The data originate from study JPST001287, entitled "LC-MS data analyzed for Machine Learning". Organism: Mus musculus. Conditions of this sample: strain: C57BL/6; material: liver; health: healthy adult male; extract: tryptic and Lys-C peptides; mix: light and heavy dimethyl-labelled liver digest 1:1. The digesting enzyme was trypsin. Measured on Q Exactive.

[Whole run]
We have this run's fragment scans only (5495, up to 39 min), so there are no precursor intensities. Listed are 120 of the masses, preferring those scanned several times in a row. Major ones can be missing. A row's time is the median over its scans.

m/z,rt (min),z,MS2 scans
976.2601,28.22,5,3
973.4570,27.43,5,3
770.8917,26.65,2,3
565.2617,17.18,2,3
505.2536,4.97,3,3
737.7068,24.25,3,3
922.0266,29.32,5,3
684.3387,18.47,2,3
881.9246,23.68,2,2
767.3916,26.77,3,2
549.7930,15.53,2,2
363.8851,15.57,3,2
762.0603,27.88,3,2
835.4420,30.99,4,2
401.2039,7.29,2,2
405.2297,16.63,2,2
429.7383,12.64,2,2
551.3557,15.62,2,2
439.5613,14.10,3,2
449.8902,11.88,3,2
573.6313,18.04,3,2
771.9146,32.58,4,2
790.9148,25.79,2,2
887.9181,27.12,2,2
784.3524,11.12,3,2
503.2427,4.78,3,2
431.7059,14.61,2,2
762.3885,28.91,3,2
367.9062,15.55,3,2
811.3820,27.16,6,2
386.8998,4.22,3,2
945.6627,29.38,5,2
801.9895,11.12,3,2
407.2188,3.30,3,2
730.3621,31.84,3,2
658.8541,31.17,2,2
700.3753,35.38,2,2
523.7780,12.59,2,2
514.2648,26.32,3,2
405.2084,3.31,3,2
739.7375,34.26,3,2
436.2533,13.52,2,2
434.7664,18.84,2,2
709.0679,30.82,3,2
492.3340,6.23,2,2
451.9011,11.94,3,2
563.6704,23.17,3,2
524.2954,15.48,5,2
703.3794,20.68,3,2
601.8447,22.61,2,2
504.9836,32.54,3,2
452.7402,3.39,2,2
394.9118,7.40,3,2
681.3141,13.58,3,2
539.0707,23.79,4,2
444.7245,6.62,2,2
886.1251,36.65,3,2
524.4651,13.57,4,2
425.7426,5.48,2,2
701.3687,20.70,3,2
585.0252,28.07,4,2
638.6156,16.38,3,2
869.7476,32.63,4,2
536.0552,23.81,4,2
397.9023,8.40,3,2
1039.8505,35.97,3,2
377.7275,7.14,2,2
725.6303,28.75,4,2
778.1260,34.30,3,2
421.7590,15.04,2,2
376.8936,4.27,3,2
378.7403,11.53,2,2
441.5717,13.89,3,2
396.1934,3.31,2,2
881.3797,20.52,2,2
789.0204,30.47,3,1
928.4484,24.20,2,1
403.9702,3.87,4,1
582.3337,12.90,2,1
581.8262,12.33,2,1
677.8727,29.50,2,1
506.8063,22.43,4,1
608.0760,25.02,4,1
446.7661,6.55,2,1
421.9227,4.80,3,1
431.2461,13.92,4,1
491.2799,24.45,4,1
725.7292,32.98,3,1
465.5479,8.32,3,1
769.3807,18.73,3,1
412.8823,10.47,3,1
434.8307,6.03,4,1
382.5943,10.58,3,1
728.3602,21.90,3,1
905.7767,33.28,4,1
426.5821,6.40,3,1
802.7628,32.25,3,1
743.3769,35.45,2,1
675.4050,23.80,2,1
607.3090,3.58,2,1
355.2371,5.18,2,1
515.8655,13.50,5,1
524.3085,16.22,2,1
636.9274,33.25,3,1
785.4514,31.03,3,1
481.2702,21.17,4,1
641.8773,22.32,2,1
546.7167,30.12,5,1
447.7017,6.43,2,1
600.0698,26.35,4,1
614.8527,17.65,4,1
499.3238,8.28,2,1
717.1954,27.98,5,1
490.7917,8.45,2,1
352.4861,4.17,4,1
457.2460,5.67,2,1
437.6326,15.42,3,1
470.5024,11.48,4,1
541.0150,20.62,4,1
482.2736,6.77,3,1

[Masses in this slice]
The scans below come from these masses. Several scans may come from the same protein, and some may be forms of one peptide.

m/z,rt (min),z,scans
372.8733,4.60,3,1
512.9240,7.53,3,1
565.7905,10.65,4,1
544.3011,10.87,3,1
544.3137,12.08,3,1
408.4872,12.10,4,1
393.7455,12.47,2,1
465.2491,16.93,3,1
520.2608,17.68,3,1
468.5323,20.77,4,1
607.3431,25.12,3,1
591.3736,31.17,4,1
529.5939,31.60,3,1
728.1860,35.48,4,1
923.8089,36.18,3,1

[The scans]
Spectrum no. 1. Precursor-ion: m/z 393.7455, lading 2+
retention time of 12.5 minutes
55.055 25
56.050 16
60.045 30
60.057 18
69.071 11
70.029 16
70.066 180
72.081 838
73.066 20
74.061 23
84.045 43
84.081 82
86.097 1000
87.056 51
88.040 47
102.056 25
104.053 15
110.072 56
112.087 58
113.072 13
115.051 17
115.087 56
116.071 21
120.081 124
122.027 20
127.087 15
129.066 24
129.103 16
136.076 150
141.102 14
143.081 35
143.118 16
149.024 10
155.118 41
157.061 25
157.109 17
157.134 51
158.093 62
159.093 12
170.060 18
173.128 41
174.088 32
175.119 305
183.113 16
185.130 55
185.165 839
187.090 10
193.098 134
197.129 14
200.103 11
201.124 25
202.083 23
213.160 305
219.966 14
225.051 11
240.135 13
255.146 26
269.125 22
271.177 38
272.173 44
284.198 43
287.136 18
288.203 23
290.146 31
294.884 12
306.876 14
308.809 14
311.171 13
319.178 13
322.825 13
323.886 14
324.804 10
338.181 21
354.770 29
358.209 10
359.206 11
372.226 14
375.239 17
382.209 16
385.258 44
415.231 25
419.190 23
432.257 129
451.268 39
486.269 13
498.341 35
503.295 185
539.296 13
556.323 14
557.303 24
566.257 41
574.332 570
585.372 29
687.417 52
Labelled peaks:
86.10  immonium L/I
185.17  a2
72.08  immonium V
574.33  y6
213.16  b2
175.12  y1
503.30  y5
432.26  y4
158.09  y1-NH3
112.09  immonium R-NH3
115.09  int(AA-CO)
185.13  int(LA)
687.42  y7
157.13  int(LA-CO)
284.20  b3
173.13  int(SL-CO)
271.18  y2-NH3
143.08  int(AA)
60.05  immonium S
415.23  y4-NH3
201.12  int(SL)
129.07  int(AG)
557.30  y6-NH3
288.20  y2
287.14  int(AAGS)
375.24  y3
157.11  y1-H2O
183.11  int(SL-H2O)
556.32  y6-H2O
486.27  y5-NH3
200.10  int(AAG)
358.21  y3-NH3
Call: VLAAGSLR
Est. probability: 99%
Close rivals: nothing close
Protein: Alanine--glyoxylate aminotransferase (Agxt, O35423)

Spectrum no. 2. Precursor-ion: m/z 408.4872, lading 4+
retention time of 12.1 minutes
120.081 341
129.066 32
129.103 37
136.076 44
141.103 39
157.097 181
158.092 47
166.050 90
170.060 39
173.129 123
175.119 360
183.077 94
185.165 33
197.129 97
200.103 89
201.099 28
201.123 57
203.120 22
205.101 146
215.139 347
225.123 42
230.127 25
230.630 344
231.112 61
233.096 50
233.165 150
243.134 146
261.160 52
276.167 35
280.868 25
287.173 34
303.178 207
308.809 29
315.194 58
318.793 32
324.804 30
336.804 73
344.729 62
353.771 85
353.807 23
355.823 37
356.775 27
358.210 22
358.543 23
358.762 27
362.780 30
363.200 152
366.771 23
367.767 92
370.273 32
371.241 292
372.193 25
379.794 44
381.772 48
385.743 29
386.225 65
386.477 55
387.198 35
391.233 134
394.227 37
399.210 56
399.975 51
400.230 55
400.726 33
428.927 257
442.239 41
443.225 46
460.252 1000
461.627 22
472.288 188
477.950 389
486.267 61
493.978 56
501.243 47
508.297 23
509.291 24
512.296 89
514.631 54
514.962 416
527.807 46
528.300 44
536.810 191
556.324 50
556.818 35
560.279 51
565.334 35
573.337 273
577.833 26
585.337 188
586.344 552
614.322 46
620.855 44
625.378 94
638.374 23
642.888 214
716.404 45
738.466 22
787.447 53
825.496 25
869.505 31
Labelled peaks:
460.25  b4
586.34  y9++
477.95  y11+++
175.12  y1
120.08  immonium F
428.93  y10+++
642.89  y10++
303.18  y2
536.81  y8++
472.29  y7++
233.17  int(FL-CO)
391.23  y9+++
183.08  b2-NH3
200.10  b2
315.19  y7+++
787.45  y6
261.16  int(FL)
560.28  y4
158.09  y1-NH3
443.23  b4-NH3
527.81  y8-H2O++
716.40  y5
528.30  y8-NH3++
394.23  y6++
577.83  y9-NH3++
358.54  y8+++ 13C
358.21  y8+++
Call: AQFLVEK(me2)AK(me2)QEQR
Est. probability: 90%
Close rivals: nothing close
Protein: Prohibitin-2 (Phb2, O35129)

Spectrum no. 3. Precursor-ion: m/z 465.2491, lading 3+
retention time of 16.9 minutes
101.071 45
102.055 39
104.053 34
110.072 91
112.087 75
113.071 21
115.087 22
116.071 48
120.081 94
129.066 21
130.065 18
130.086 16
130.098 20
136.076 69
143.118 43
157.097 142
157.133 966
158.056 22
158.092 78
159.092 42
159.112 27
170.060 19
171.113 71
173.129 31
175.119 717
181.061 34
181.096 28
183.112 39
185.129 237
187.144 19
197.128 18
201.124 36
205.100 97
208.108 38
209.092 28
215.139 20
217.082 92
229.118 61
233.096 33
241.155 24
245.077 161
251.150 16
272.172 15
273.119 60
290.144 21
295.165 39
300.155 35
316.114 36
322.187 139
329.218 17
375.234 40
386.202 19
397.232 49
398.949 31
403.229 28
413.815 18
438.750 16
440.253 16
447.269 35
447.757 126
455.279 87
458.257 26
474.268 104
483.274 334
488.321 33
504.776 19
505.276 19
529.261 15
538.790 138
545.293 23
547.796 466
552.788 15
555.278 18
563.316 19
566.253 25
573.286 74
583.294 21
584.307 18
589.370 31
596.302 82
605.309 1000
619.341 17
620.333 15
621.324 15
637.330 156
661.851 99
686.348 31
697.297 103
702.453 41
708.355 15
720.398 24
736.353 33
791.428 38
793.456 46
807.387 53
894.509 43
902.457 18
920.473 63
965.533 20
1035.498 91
Labelled peaks:
605.31  y10++
157.13  a2
175.12  y1
547.80  y9++
483.27  y8++
185.13  b2
245.08  int(DE)
637.33  y5
538.79  y9-H2O++
447.76  y7++
474.27  y4
661.85  y11++
217.08  int(DE-CO)
596.30  y10-H2O++
158.09  y1-NH3
112.09  immonium R-NH3
136.08  immonium Y
920.47  b8
229.12  int(LD)
273.12  y2-NH3
397.23  y6++
793.46  y6
894.51  y7
102.06  immonium E
316.11  int(DEA)
201.12  int(LD-CO)
300.16  b3
403.23  y3
458.26  int(EATK(me2))
290.14  y2
965.53  y8
386.20  y3-NH3
902.46  b8-H2O
329.22  int(ATK(me2))
438.75  y7-H2O++
Call: ALDEATK(me2)YALDR
Est. probability: 90%
Close rivals: nothing close
Protein: Medium-chain specific acyl-CoA dehydrogenase, mitochondrial (Acadm, P45952)

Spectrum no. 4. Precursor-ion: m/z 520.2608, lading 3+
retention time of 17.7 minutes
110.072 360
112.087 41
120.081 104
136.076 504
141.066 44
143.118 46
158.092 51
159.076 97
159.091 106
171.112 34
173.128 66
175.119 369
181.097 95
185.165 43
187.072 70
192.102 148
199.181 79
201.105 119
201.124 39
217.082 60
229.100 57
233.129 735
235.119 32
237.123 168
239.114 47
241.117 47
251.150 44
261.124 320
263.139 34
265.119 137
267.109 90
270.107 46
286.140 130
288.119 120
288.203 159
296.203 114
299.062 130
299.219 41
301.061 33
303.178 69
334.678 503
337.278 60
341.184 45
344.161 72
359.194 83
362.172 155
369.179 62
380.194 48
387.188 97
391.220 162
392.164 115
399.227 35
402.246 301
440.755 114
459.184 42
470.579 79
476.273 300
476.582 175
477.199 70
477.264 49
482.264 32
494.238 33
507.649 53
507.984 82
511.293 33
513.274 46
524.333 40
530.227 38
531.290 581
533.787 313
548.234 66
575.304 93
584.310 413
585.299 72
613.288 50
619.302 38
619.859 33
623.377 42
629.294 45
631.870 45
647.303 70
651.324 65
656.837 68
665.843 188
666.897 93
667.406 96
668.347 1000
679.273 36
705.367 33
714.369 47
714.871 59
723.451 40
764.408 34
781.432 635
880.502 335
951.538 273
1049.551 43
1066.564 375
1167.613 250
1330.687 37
Labelled peaks:
668.35  y5
233.13  int(PY-CO)
781.43  y6
531.29  y4
136.08  immonium Y
334.68  y5++
584.31  y10++
1066.56  y9
175.12  y1
110.07  immonium H
880.50  y7
261.12  int(PY)
533.79  y9++
402.25  y3
476.27  y8++
951.54  y8
1167.61  y10
665.84  y11++
476.58  y12+++
237.12  int(YT-CO)
391.22  y6++
362.17  int(PYT)
265.12  int(YT)
286.14  int(DAV)
288.12  int(TDA)
201.11  a2
392.16  b3
440.76  y7++
159.08  int(DA-CO)
387.19  int(TDAV)
575.30  y10-H2O++
267.11  int(HE)
344.16  int(PYT-H2O)
647.30  int(PYTDAV)
187.07  int(DA)
477.20  int(PYTD)
303.18  y2
656.84  y11-H2O++
548.23  int(PYTDA)
651.32  y5-NH3
217.08  int(TD)
714.87  y12++ 13C
229.10  b2
158.09  y1-NH3
380.19  int(IHE)
714.37  y12++
239.11  int(HE-CO)
143.12  int(AV-CO)
270.11  int(TDA-H2O)
513.27  y4-H2O
251.15  int(IH)
112.09  immonium R-NH3
1330.69  y11
679.27  b6
399.23  int(DAVI)
764.41  y6-NH3
171.11  int(AV)
705.37  y12-H2O++
494.24  int(HEVQ)
Call: MPYTDAVIHEVQR
Est. probability: 99%
Close rivals: nothing close
Protein: Cytochrome P450 2F2 (Cyp2f2, P33267)

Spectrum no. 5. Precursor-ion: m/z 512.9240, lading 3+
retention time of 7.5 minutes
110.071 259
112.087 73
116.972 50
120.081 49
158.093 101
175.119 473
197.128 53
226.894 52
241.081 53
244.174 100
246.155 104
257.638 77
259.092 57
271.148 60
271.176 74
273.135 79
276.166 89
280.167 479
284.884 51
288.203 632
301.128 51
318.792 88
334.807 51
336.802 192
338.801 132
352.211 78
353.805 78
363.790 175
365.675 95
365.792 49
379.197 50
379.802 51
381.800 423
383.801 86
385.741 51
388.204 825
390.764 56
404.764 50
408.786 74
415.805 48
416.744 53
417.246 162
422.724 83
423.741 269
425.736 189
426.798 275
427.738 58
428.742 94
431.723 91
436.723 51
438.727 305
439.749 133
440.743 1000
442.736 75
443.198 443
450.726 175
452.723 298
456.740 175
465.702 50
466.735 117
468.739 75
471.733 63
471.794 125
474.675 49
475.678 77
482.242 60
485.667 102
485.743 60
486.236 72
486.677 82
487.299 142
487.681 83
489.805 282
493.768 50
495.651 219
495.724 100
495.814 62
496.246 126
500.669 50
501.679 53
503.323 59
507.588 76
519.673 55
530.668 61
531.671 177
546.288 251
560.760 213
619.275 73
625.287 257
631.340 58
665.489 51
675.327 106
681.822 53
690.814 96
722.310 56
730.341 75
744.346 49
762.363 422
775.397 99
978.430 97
Labelled peaks:
388.20  b6++
288.20  y2
280.17  b4++
175.12  y1
762.36  y6
625.29  b10++
546.29  y4
560.76  b9++
417.25  y3
496.25  b8++
675.33  y5
158.09  y1-NH3
775.40  b6
978.43  y8
690.81  y11++
431.72  b7++
271.18  y2-NH3
112.09  immonium R-NH3
271.15  b2-NH3
681.82  b11++
379.20  b6-H2O++
744.35  y6-H2O
Call: (me2)-KMK(me2)DTDSEEEIR
Est. probability: 80%
Close rivals: K(me2)MK(me2)DTDSEEEIR, probability 5%
Protein: Calmodulin-1 (Calm1, P0DP26) (or a close relative)

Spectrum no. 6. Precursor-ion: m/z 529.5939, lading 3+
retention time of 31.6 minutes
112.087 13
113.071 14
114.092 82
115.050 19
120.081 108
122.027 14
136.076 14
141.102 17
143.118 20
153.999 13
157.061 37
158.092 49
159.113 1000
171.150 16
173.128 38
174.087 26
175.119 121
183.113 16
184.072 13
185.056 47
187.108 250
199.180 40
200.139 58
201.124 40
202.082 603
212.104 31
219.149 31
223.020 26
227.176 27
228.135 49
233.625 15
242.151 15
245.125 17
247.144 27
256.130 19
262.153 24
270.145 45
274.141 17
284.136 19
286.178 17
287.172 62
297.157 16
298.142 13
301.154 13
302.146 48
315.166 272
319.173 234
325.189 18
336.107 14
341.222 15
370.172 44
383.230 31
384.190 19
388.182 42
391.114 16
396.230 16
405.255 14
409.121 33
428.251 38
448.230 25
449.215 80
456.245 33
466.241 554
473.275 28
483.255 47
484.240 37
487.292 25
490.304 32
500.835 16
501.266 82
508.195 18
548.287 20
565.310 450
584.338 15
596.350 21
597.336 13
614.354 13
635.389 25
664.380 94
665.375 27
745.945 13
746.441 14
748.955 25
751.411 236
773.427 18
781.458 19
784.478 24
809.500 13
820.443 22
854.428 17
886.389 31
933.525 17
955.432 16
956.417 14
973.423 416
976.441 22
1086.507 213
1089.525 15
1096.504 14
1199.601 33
Labelled peaks:
159.11  a2
202.08  int(SN)
466.24  y4
565.31  y5
973.42  y8
315.17  int(SNI)
187.11  b2
751.41  y7
319.17  y3
1086.51  y9
175.12  y1
120.08  immonium F
664.38  y6
501.27  b5
449.22  y4-NH3
200.14  int(NI-CO)
158.09  y1-NH3
228.14  int(NI)
302.15  y3-NH3
483.26  b5-H2O
370.17  b4-H2O
388.18  b4
199.18  int(II-CO)
428.25  int(SNII)
484.24  b5-NH3
409.12  int(C(cys)SV)
1199.60  y10
219.15  int(VF-CO)
473.28  a5
227.18  int(II)
247.14  int(VF)
174.09  int(SN-CO)
448.23  y4-H2O
262.15  y2
548.29  y5-NH3
256.13  b3-H2O
245.13  y2-NH3
286.18  int(SVV)
274.14  b3
391.11  int(C(cys)SV-H2O)
297.16  int(SNI-H2O)
233.63  y4++
336.11  int(IC(cys))
112.09  immonium R-NH3
184.07  int(SN-H2O)
614.35  b6
Call: SVSNIIC(cys)SVVFGSR
Est. probability: 90%
Close rivals: nothing close
Protein: Cytochrome P450 2F2 (Cyp2f2, P33267)

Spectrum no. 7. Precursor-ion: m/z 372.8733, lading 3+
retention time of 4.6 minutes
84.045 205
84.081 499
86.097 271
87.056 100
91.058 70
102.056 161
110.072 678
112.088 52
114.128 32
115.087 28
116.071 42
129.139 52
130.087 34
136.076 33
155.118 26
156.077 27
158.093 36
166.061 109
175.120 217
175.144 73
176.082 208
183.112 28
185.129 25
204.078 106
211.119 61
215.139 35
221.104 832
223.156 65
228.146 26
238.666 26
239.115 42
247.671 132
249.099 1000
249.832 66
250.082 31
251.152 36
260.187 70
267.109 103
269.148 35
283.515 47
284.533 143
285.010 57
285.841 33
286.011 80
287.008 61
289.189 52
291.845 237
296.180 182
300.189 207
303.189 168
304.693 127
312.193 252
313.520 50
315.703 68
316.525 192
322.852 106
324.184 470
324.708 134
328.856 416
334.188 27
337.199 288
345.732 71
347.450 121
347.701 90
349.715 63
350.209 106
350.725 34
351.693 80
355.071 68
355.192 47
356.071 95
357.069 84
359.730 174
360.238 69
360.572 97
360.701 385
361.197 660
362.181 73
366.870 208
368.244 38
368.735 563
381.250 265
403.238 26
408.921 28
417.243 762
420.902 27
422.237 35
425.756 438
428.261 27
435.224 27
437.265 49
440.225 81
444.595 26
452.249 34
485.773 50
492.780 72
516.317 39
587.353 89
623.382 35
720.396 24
Labelled peaks:
249.10  b2-H2O
417.24  y6-NH3++
110.07  immonium H
324.18  b5-H2O++
425.76  y6++
360.70  y5-NH3++
86.10  immonium L/I
366.87  p-H2O+++
84.05  immonium E-H2O
296.18  y4-NH3++
102.06  a1
304.69  y4++
267.11  b2
87.06  immonium N
362.18  b3-H2O
492.78  b7++
289.19  y2
485.77  y7-NH3++
239.12  a2
452.25  y3
136.08  immonium Y
435.22  y3-NH3
720.40  y5-NH3
Call: EHIEK(me2)YK(me2)N
Est. probability: 90%
Close rivals: nothing close
Protein: Medium-chain specific acyl-CoA dehydrogenase, mitochondrial (Acadm, P45952)

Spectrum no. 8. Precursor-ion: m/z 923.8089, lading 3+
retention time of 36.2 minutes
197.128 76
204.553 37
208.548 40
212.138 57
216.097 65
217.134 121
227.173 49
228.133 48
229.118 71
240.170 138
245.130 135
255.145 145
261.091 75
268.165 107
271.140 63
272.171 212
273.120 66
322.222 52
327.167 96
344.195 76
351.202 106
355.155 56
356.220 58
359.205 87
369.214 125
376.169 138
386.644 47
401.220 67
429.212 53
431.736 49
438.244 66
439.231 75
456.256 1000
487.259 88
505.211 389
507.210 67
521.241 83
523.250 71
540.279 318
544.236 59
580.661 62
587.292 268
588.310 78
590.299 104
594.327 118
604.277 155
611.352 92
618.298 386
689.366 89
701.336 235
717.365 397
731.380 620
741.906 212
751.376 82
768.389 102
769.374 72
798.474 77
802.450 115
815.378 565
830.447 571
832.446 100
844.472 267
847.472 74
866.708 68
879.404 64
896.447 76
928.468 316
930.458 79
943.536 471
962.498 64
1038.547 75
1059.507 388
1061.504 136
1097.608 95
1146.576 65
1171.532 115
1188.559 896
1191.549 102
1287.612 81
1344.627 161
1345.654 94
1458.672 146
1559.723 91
Labelled peaks:
456.26  y4
1188.56  y10
731.38  int(PFMELI)
830.45  b7
815.38  y7
943.54  b8
717.37  b6
505.21  int(PFME)
1059.51  y9
618.30  int(PFMEL)
540.28  int(PGITNG)
928.47  y8
587.29  y5
701.34  y6
272.17  y2
1344.63  y12
604.28  b5
1458.67  y13
255.15  y2-NH3
376.17  int(PFM)
245.13  int(PF)
369.21  int(PGIT)
217.13  int(PF-CO)
1171.53  y10-NH3
802.45  a7
268.17  int(IPG)
1097.61  b10
1559.72  y14
689.37  a6
487.26  int(MELI)
359.21  y3
521.24  int(FMEL)
1287.61  y11
197.13  b2
344.20  b3
261.09  int(ME)
439.23  y4-NH3
229.12  int(VE)
438.24  y4-H2O
273.12  int(TNG)
216.10  int(TN)
271.14  int(NGV)
356.22  int(ELI)
227.17  int(LI)
228.13  int(LN)
Call: VPFMELIIPGITNGVEMLNNMPSPR
Est. probability: 99%
Close rivals: nothing close
Protein: Sulfotransferase 1 family member D1 (Sult1d1, Q3UZZ6)

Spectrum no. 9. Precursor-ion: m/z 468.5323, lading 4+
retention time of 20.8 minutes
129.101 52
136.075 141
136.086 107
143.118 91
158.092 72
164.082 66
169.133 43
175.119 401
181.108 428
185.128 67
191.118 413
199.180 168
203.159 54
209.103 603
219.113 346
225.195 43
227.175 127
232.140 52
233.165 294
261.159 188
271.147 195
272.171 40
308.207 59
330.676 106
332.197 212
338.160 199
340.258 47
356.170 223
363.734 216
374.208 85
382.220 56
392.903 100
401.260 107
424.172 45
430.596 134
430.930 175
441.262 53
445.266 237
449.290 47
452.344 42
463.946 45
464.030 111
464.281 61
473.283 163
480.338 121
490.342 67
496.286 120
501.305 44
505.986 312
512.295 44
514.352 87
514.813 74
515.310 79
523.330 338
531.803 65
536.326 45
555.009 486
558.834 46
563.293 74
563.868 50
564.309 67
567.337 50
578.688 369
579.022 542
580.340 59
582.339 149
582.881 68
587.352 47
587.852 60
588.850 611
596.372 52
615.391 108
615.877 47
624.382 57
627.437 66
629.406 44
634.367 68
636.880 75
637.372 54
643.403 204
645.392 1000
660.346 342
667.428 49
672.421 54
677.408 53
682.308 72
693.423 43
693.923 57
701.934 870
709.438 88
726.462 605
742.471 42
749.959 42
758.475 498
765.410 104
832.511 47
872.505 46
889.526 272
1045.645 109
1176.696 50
Labelled peaks:
645.39  y10++
701.93  y11++
588.85  y9++
726.46  y6
209.10  b2
579.02  y14+++ 13C
758.48  y12++
555.01  y13+++
181.11  a2
191.12  int(AF-CO)
175.12  y1
578.69  y14+++
219.11  int(AF)
523.33  y8++
505.99  y12+++
233.17  int(FL-CO)
889.53  y7
445.27  y7++
356.17  b3
363.73  y6++
332.20  int(AFL)
338.16  b3-H2O
261.16  int(FL)
430.93  y10+++ 13C
199.18  int(LI-CO)
473.28  y4
582.34  b5
136.08  immonium Y
430.60  y10+++
227.18  int(LI)
464.03  p-H2O++++
1045.65  y8
401.26  int(LMK(me2))
392.90  y9+++
709.44  y6-NH3
515.31  y8-NH3++ 13C
636.88  y10-NH3++
514.81  y8-NH3++
158.09  y1-NH3
464.28  p-H2O++++ 13C
580.34  y9-NH3++
693.92  y11-NH3++ 13C
677.41  b6-H2O
1176.70  y9
340.26  int(LIL)
872.51  y7-NH3
629.41  y5
693.42  y11-NH3++
749.96  y12-NH3++
Call: HAFLILMK(me2)YPK(me2)VQAR
Est. probability: 90%
Close rivals: nothing close
Protein: Cytochrome P450 2F2 (Cyp2f2, P33267)

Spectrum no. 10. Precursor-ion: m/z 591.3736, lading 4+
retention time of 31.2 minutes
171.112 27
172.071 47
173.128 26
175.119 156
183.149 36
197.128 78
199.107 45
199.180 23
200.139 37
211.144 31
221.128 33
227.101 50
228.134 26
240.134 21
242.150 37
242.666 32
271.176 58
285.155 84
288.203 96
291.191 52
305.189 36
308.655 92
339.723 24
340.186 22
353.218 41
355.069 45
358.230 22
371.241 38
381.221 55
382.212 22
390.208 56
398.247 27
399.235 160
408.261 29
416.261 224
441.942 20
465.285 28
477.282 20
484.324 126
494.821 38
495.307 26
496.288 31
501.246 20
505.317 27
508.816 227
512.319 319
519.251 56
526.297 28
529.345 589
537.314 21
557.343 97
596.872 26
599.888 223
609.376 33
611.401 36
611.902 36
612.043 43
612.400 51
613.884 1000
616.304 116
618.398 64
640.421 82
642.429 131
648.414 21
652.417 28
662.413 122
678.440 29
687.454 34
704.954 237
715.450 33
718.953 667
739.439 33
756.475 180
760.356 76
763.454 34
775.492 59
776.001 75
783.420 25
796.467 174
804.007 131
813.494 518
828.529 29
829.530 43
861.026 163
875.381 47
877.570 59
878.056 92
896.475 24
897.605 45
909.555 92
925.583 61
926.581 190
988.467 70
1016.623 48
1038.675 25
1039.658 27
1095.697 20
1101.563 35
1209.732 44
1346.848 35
Labelled peaks:
613.88  b12++
718.95  b14++
529.35  y4
813.49  y7
512.32  b5
508.82  b10++
416.26  y3
926.58  y8
756.48  y6
796.47  y7-NH3
861.03  b17++
399.24  b4
175.12  y1
642.43  y5
804.01  b16++
484.32  a5
662.41  b13++
557.34  b11++
288.20  y2
909.56  y8-NH3
285.16  int(LGN)
197.13  b2-NH3
776.00  b15++ 13C
618.40  int(PGPK(me2)PL)
775.49  b15++
271.18  b3
381.22  b4-H2O
1016.62  b10
172.07  int(GN)
1209.73  b12-NH3
612.04  b18+++
371.24  a4
242.15  int(QL)
200.14  int(NL-CO)
305.19  b6++
183.15  int(LP-CO)
1346.85  y12
739.44  y6-NH3
609.38  b6
211.14  int(LP)
408.26  int(PGPK(me2))
1039.66  y9
171.11  int(LG)
505.32  int(PPGPK(me2))
228.13  int(NL)
382.21  b4-NH3
441.94  b13+++
Call: GK(me2)GQLPPGPK(me2)PLPILGNLLQLR
Est. probability: 85%
Close rivals: nothing close
Protein: Cytochrome P450 2F2 (Cyp2f2, P33267)

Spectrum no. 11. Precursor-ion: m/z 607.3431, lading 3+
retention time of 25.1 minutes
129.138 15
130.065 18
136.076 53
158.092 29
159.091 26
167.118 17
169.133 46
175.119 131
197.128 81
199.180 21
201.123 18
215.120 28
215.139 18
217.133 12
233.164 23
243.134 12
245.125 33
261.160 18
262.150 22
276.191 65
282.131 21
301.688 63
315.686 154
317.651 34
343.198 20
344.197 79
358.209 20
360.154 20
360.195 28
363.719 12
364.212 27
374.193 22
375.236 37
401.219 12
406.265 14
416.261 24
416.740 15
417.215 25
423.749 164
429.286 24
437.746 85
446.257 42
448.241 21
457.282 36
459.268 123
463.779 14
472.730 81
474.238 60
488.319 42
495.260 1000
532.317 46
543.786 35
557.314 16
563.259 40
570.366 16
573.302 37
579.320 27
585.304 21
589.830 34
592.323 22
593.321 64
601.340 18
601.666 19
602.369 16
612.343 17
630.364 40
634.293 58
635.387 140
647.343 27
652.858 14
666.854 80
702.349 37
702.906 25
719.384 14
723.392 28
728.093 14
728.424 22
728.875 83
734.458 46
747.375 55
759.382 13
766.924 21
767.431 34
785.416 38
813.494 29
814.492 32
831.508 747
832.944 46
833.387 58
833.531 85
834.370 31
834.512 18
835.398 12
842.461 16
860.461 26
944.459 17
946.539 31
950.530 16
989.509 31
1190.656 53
Labelled peaks:
495.26  b8++
831.51  y7
315.69  b5++
635.39  y5
175.12  y1
437.75  b7++
197.13  int(PV)
666.85  b11++
344.20  int(PVF)
593.32  b10++
474.24  b4
136.08  b2-NH3++
1190.66  y10
734.46  y6
169.13  int(PV-CO)
488.32  y4
630.36  b5
375.24  y3
457.28  int(PVFI)
543.79  b9++
767.43  y13++ 13C
245.13  y2-NH3
989.51  b8
946.54  y8
158.09  y1-NH3
813.49  y7-H2O
723.39  b12++
364.21  b6++
417.22  b3
416.26  y7++
233.16  int(FI-CO)
262.15  y2
766.92  y13++
358.21  y3-NH3
360.15  int(PFD)
343.20  int(EGK(me2))
601.67  p-NH3+++
601.34  p-H2O+++
201.12  int(LS)
261.16  int(FI)
602.37  a5
570.37  int(PVFIL)
129.14  a1
Call: (me2)-KMEGK(me2)PFDPVFILSR
Est. probability: 90%
Close rivals: nothing close
Protein: Cytochrome P450 2F2 (Cyp2f2, P33267)

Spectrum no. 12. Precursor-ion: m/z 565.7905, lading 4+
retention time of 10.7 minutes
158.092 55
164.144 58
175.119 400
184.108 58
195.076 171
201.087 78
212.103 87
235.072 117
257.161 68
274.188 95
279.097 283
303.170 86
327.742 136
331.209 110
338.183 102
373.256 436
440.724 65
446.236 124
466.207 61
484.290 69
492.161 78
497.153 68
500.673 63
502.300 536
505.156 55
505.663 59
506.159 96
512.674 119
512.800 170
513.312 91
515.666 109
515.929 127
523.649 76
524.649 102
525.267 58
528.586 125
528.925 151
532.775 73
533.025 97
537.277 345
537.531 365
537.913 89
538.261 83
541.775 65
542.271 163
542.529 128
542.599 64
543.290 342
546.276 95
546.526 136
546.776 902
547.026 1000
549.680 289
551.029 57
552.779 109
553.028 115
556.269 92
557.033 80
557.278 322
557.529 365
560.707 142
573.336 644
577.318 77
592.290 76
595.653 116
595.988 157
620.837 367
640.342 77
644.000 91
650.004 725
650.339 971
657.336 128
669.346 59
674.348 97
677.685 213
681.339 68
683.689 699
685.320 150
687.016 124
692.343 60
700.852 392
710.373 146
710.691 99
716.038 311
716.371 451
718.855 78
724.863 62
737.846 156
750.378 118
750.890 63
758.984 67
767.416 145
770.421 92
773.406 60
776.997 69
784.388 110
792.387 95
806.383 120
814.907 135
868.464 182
Labelled peaks:
650.34  y16+++ 13C
650.00  y16+++
683.69  y17+++
573.34  y5
502.30  y4
716.37  y18+++ 13C
373.26  y3
175.12  y1
700.85  y12++
620.84  y11++
537.53  y18++++ 13C
537.28  y18++++
716.04  y18+++
868.46  y8
195.08  b2-NH3
512.80  y9++
595.99  y15+++ 13C
767.42  y7
814.91  y14++
595.65  y15+++
274.19  y2
212.10  b2
577.32  y10++
484.29  y4-H2O
257.16  y2-NH3
692.34  y12-NH3++
184.11  a2
158.09  y1-NH3
Call: NPTYK(me2)EVC(cam)SEK(me2)TGHAEVVR
Est. probability: 85%
Close rivals: nothing close
Protein: Mitochondrial peptide methionine sulfoxide reductase (Msra, Q9D6Y7)

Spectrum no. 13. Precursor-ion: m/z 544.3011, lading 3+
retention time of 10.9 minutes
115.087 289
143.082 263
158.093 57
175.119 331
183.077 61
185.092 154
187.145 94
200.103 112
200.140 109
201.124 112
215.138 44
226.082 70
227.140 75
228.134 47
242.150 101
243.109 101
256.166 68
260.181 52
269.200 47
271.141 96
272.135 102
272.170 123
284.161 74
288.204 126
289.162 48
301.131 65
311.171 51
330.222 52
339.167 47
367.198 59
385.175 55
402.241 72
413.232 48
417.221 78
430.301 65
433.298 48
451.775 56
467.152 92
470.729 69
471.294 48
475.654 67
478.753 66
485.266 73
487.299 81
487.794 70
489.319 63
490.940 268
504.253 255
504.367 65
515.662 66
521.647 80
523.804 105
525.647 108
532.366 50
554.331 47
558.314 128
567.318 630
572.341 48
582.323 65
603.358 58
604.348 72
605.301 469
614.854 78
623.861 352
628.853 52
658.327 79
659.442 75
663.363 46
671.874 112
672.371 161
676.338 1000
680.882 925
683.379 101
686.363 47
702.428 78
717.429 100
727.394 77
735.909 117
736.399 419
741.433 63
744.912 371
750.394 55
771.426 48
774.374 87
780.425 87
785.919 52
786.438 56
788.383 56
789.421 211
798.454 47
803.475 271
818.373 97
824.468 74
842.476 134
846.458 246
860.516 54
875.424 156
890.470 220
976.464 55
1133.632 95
Labelled peaks:
676.34  y6
680.88  y12++
567.32  y10++
605.30  y5
736.40  y13-NH3++
744.91  y13++
623.86  y11++
175.12  y1
115.09  a2
143.08  b2
504.25  y4
890.47  y8
789.42  y7
672.37  y12-NH3++
842.48  b8
558.31  y10-H2O++
735.91  y13-H2O++
671.87  b13++
200.10  int(AQ)
201.12  int(IS)
200.14  int(NI-CO)
523.80  y9++
272.14  y2-NH3
243.11  int(QN)
271.14  b3
1133.63  y10
187.15  int(TI-CO)
780.43  y14++
658.33  y6-H2O
417.22  y3
614.85  y11-H2O++
824.47  b8-H2O
741.43  b7
158.09  y1-NH3
413.23  b8-NH3++
771.43  y14-H2O++
471.29  int(NISK(me2))
289.16  y2
228.13  int(NI)
663.36  b13-NH3++
215.14  int(TI)
Call: AAQNISK(me2)TIATSQNR
Est. probability: 90%
Close rivals: nothing close
Protein: Prohibitin-2 (Phb2, O35129)

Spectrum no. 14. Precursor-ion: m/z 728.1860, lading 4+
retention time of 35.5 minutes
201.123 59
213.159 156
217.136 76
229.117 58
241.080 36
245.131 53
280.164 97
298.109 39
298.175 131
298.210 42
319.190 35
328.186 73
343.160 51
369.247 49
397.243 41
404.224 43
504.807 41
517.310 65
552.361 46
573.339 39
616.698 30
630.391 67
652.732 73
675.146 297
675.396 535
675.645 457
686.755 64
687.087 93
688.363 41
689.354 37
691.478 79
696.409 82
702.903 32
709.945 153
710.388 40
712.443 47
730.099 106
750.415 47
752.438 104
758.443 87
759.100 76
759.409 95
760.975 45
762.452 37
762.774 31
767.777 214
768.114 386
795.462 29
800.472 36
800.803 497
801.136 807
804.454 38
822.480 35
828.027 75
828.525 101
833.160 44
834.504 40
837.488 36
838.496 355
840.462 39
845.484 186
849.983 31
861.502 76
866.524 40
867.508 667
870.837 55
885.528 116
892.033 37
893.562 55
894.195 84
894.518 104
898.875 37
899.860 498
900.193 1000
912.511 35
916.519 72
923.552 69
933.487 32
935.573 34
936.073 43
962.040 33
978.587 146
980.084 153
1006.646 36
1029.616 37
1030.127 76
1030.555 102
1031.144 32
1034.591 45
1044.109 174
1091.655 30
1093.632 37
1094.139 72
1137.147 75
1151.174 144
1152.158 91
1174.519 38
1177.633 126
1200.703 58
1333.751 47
Labelled peaks:
900.19  y24+++ 13C
801.14  y21+++ 13C
867.51  y23+++
675.40  y24++++ 13C
899.86  y24+++
800.80  y21+++
675.65  y24++++ 13C2
768.11  y20+++ 13C
838.50  y22+++
675.15  y24++++
767.78  y20+++
845.48  y7
213.16  b2
980.08  y17++
1151.17  y20++
298.18  int(LPS)
1177.63  y10
752.44  y13++
1030.56  y9
280.16  int(LPS-H2O)
687.09  y18+++ 13C
758.44  y6
1094.14  y19++
916.52  y8
923.55  y16++
630.39  y5
517.31  y4
686.76  y18+++
1200.70  y21++
343.16  int(VNE)
369.25  a4
1333.75  y11
404.22  y3
397.24  b4
1029.62  y18++
702.90  y12++
Call: VLPSIVNEVLK(me2)SVVAK(me2)FNASQLITQR
Est. probability: 85%
Close rivals: nothing close
Protein: Prohibitin-2 (Phb2, O35129)

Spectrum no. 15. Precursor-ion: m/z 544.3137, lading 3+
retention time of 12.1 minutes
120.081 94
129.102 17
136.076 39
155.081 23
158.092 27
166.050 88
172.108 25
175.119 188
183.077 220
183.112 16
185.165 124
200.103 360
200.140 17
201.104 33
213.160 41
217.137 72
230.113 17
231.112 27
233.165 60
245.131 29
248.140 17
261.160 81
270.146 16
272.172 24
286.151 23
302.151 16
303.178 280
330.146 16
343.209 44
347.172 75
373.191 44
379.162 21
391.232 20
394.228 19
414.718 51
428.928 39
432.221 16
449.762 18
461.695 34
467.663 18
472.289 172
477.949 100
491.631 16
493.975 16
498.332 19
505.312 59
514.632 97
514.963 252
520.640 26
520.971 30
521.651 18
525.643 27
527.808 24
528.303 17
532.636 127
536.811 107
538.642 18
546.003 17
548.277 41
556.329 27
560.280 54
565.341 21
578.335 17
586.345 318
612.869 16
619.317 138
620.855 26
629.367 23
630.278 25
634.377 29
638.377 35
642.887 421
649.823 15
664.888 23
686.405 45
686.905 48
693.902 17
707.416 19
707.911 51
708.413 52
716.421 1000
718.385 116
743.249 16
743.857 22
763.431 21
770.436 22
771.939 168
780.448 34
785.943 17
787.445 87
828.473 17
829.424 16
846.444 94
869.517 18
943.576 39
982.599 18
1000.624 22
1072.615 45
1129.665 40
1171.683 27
Same neutral mass as scan 2, in a different charge state and at about the same time. Shared peaks include that scan's y6, y6++, y7++, y8++, y9++, y10++, y10+++ and y11+++.
Labelled peaks:
716.42  y11++
642.89  y10++
200.10  b2
586.35  y9++
303.18  y2
183.08  b2-NH3
175.12  y1
472.29  y7++
771.94  y12-NH3++
185.17  int(LV-CO)
536.81  y8++
477.95  y11+++
120.08  immonium F
787.45  y6
261.16  int(FL)
347.17  b3
233.17  int(FL-CO)
560.28  y4
708.41  y11-NH3++ 13C
707.91  y11-NH3++
1072.62  y8
213.16  int(LV)
428.93  y10+++
943.58  y7
780.45  y12++
201.10  b2 13C
520.97  y12+++ 13C
634.38  y10-NH3++
1171.68  y9
158.09  y1-NH3
520.64  y12+++
172.11  a2
664.89  b11++
286.15  y2-NH3
707.42  y11-H2O++
394.23  y6++
498.33  int(LVEK(me2))
538.64  p-NH3+++
528.30  y8-NH3++
330.15  b3-NH3
432.22  y3
Call: AQFLVEK(me2)AK(me2)QEQR
Est. probability: 90%
Close rivals: nothing close
Protein: Prohibitin-2 (Phb2, O35129)

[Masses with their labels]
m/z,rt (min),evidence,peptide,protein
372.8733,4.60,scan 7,EHIEK(me2)YK(me2)N,Acadm
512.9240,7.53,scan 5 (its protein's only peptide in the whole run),(me2)-KMK(me2)DTDSEEEIR (site uncertain),Calm1 (or a close relative) (rests on one peptide)
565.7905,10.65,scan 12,NPTYK(me2)EVC(cam)SEK(me2)TGHAEVVR,Msra
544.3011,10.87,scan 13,AAQNISK(me2)TIATSQNR,Phb2
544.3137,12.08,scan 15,AQFLVEK(me2)AK(me2)QEQR,Phb2
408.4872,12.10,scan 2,AQFLVEK(me2)AK(me2)QEQR,Phb2
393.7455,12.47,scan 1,VLAAGSLR,Agxt
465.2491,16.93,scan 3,ALDEATK(me2)YALDR,Acadm
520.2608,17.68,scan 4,MPYTDAVIHEVQR,Cyp2f2
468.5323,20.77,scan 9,HAFLILMK(me2)YPK(me2)VQAR,Cyp2f2
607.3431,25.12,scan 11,(me2)-KMEGK(me2)PFDPVFILSR,Cyp2f2
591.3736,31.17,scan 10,GK(me2)GQLPPGPK(me2)PLPILGNLLQLR,Cyp2f2
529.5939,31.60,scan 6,SVSNIIC(cys)SVVFGSR,Cyp2f2
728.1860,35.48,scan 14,VLPSIVNEVLK(me2)SVVAK(me2)FNASQLITQR,Phb2
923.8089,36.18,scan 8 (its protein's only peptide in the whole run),VPFMELIIPGITNGVEMLNNMPSPR,Sult1d1 (rests on one peptide)

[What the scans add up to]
- Scans 2, 13, 14 and 15: 3 peptides of Prohibitin-2 (Phb2, O35129). These scans cover residues 132-157, 210-222 and 256-270 of its 299 residues.
- Scans 3 and 7: 2 peptides of Medium-chain specific acyl-CoA dehydrogenase, mitochondrial (Acadm, P45952). These scans cover residues 295-306 and 414-421 of its 421 residues.
- Scans 4, 6, 9, 10 and 11: 5 peptides of Cytochrome P450 2F2 (Cyp2f2, P33267). These scans cover residues 26-47, 159-187, 309-323 and 346-358 of its 491 residues.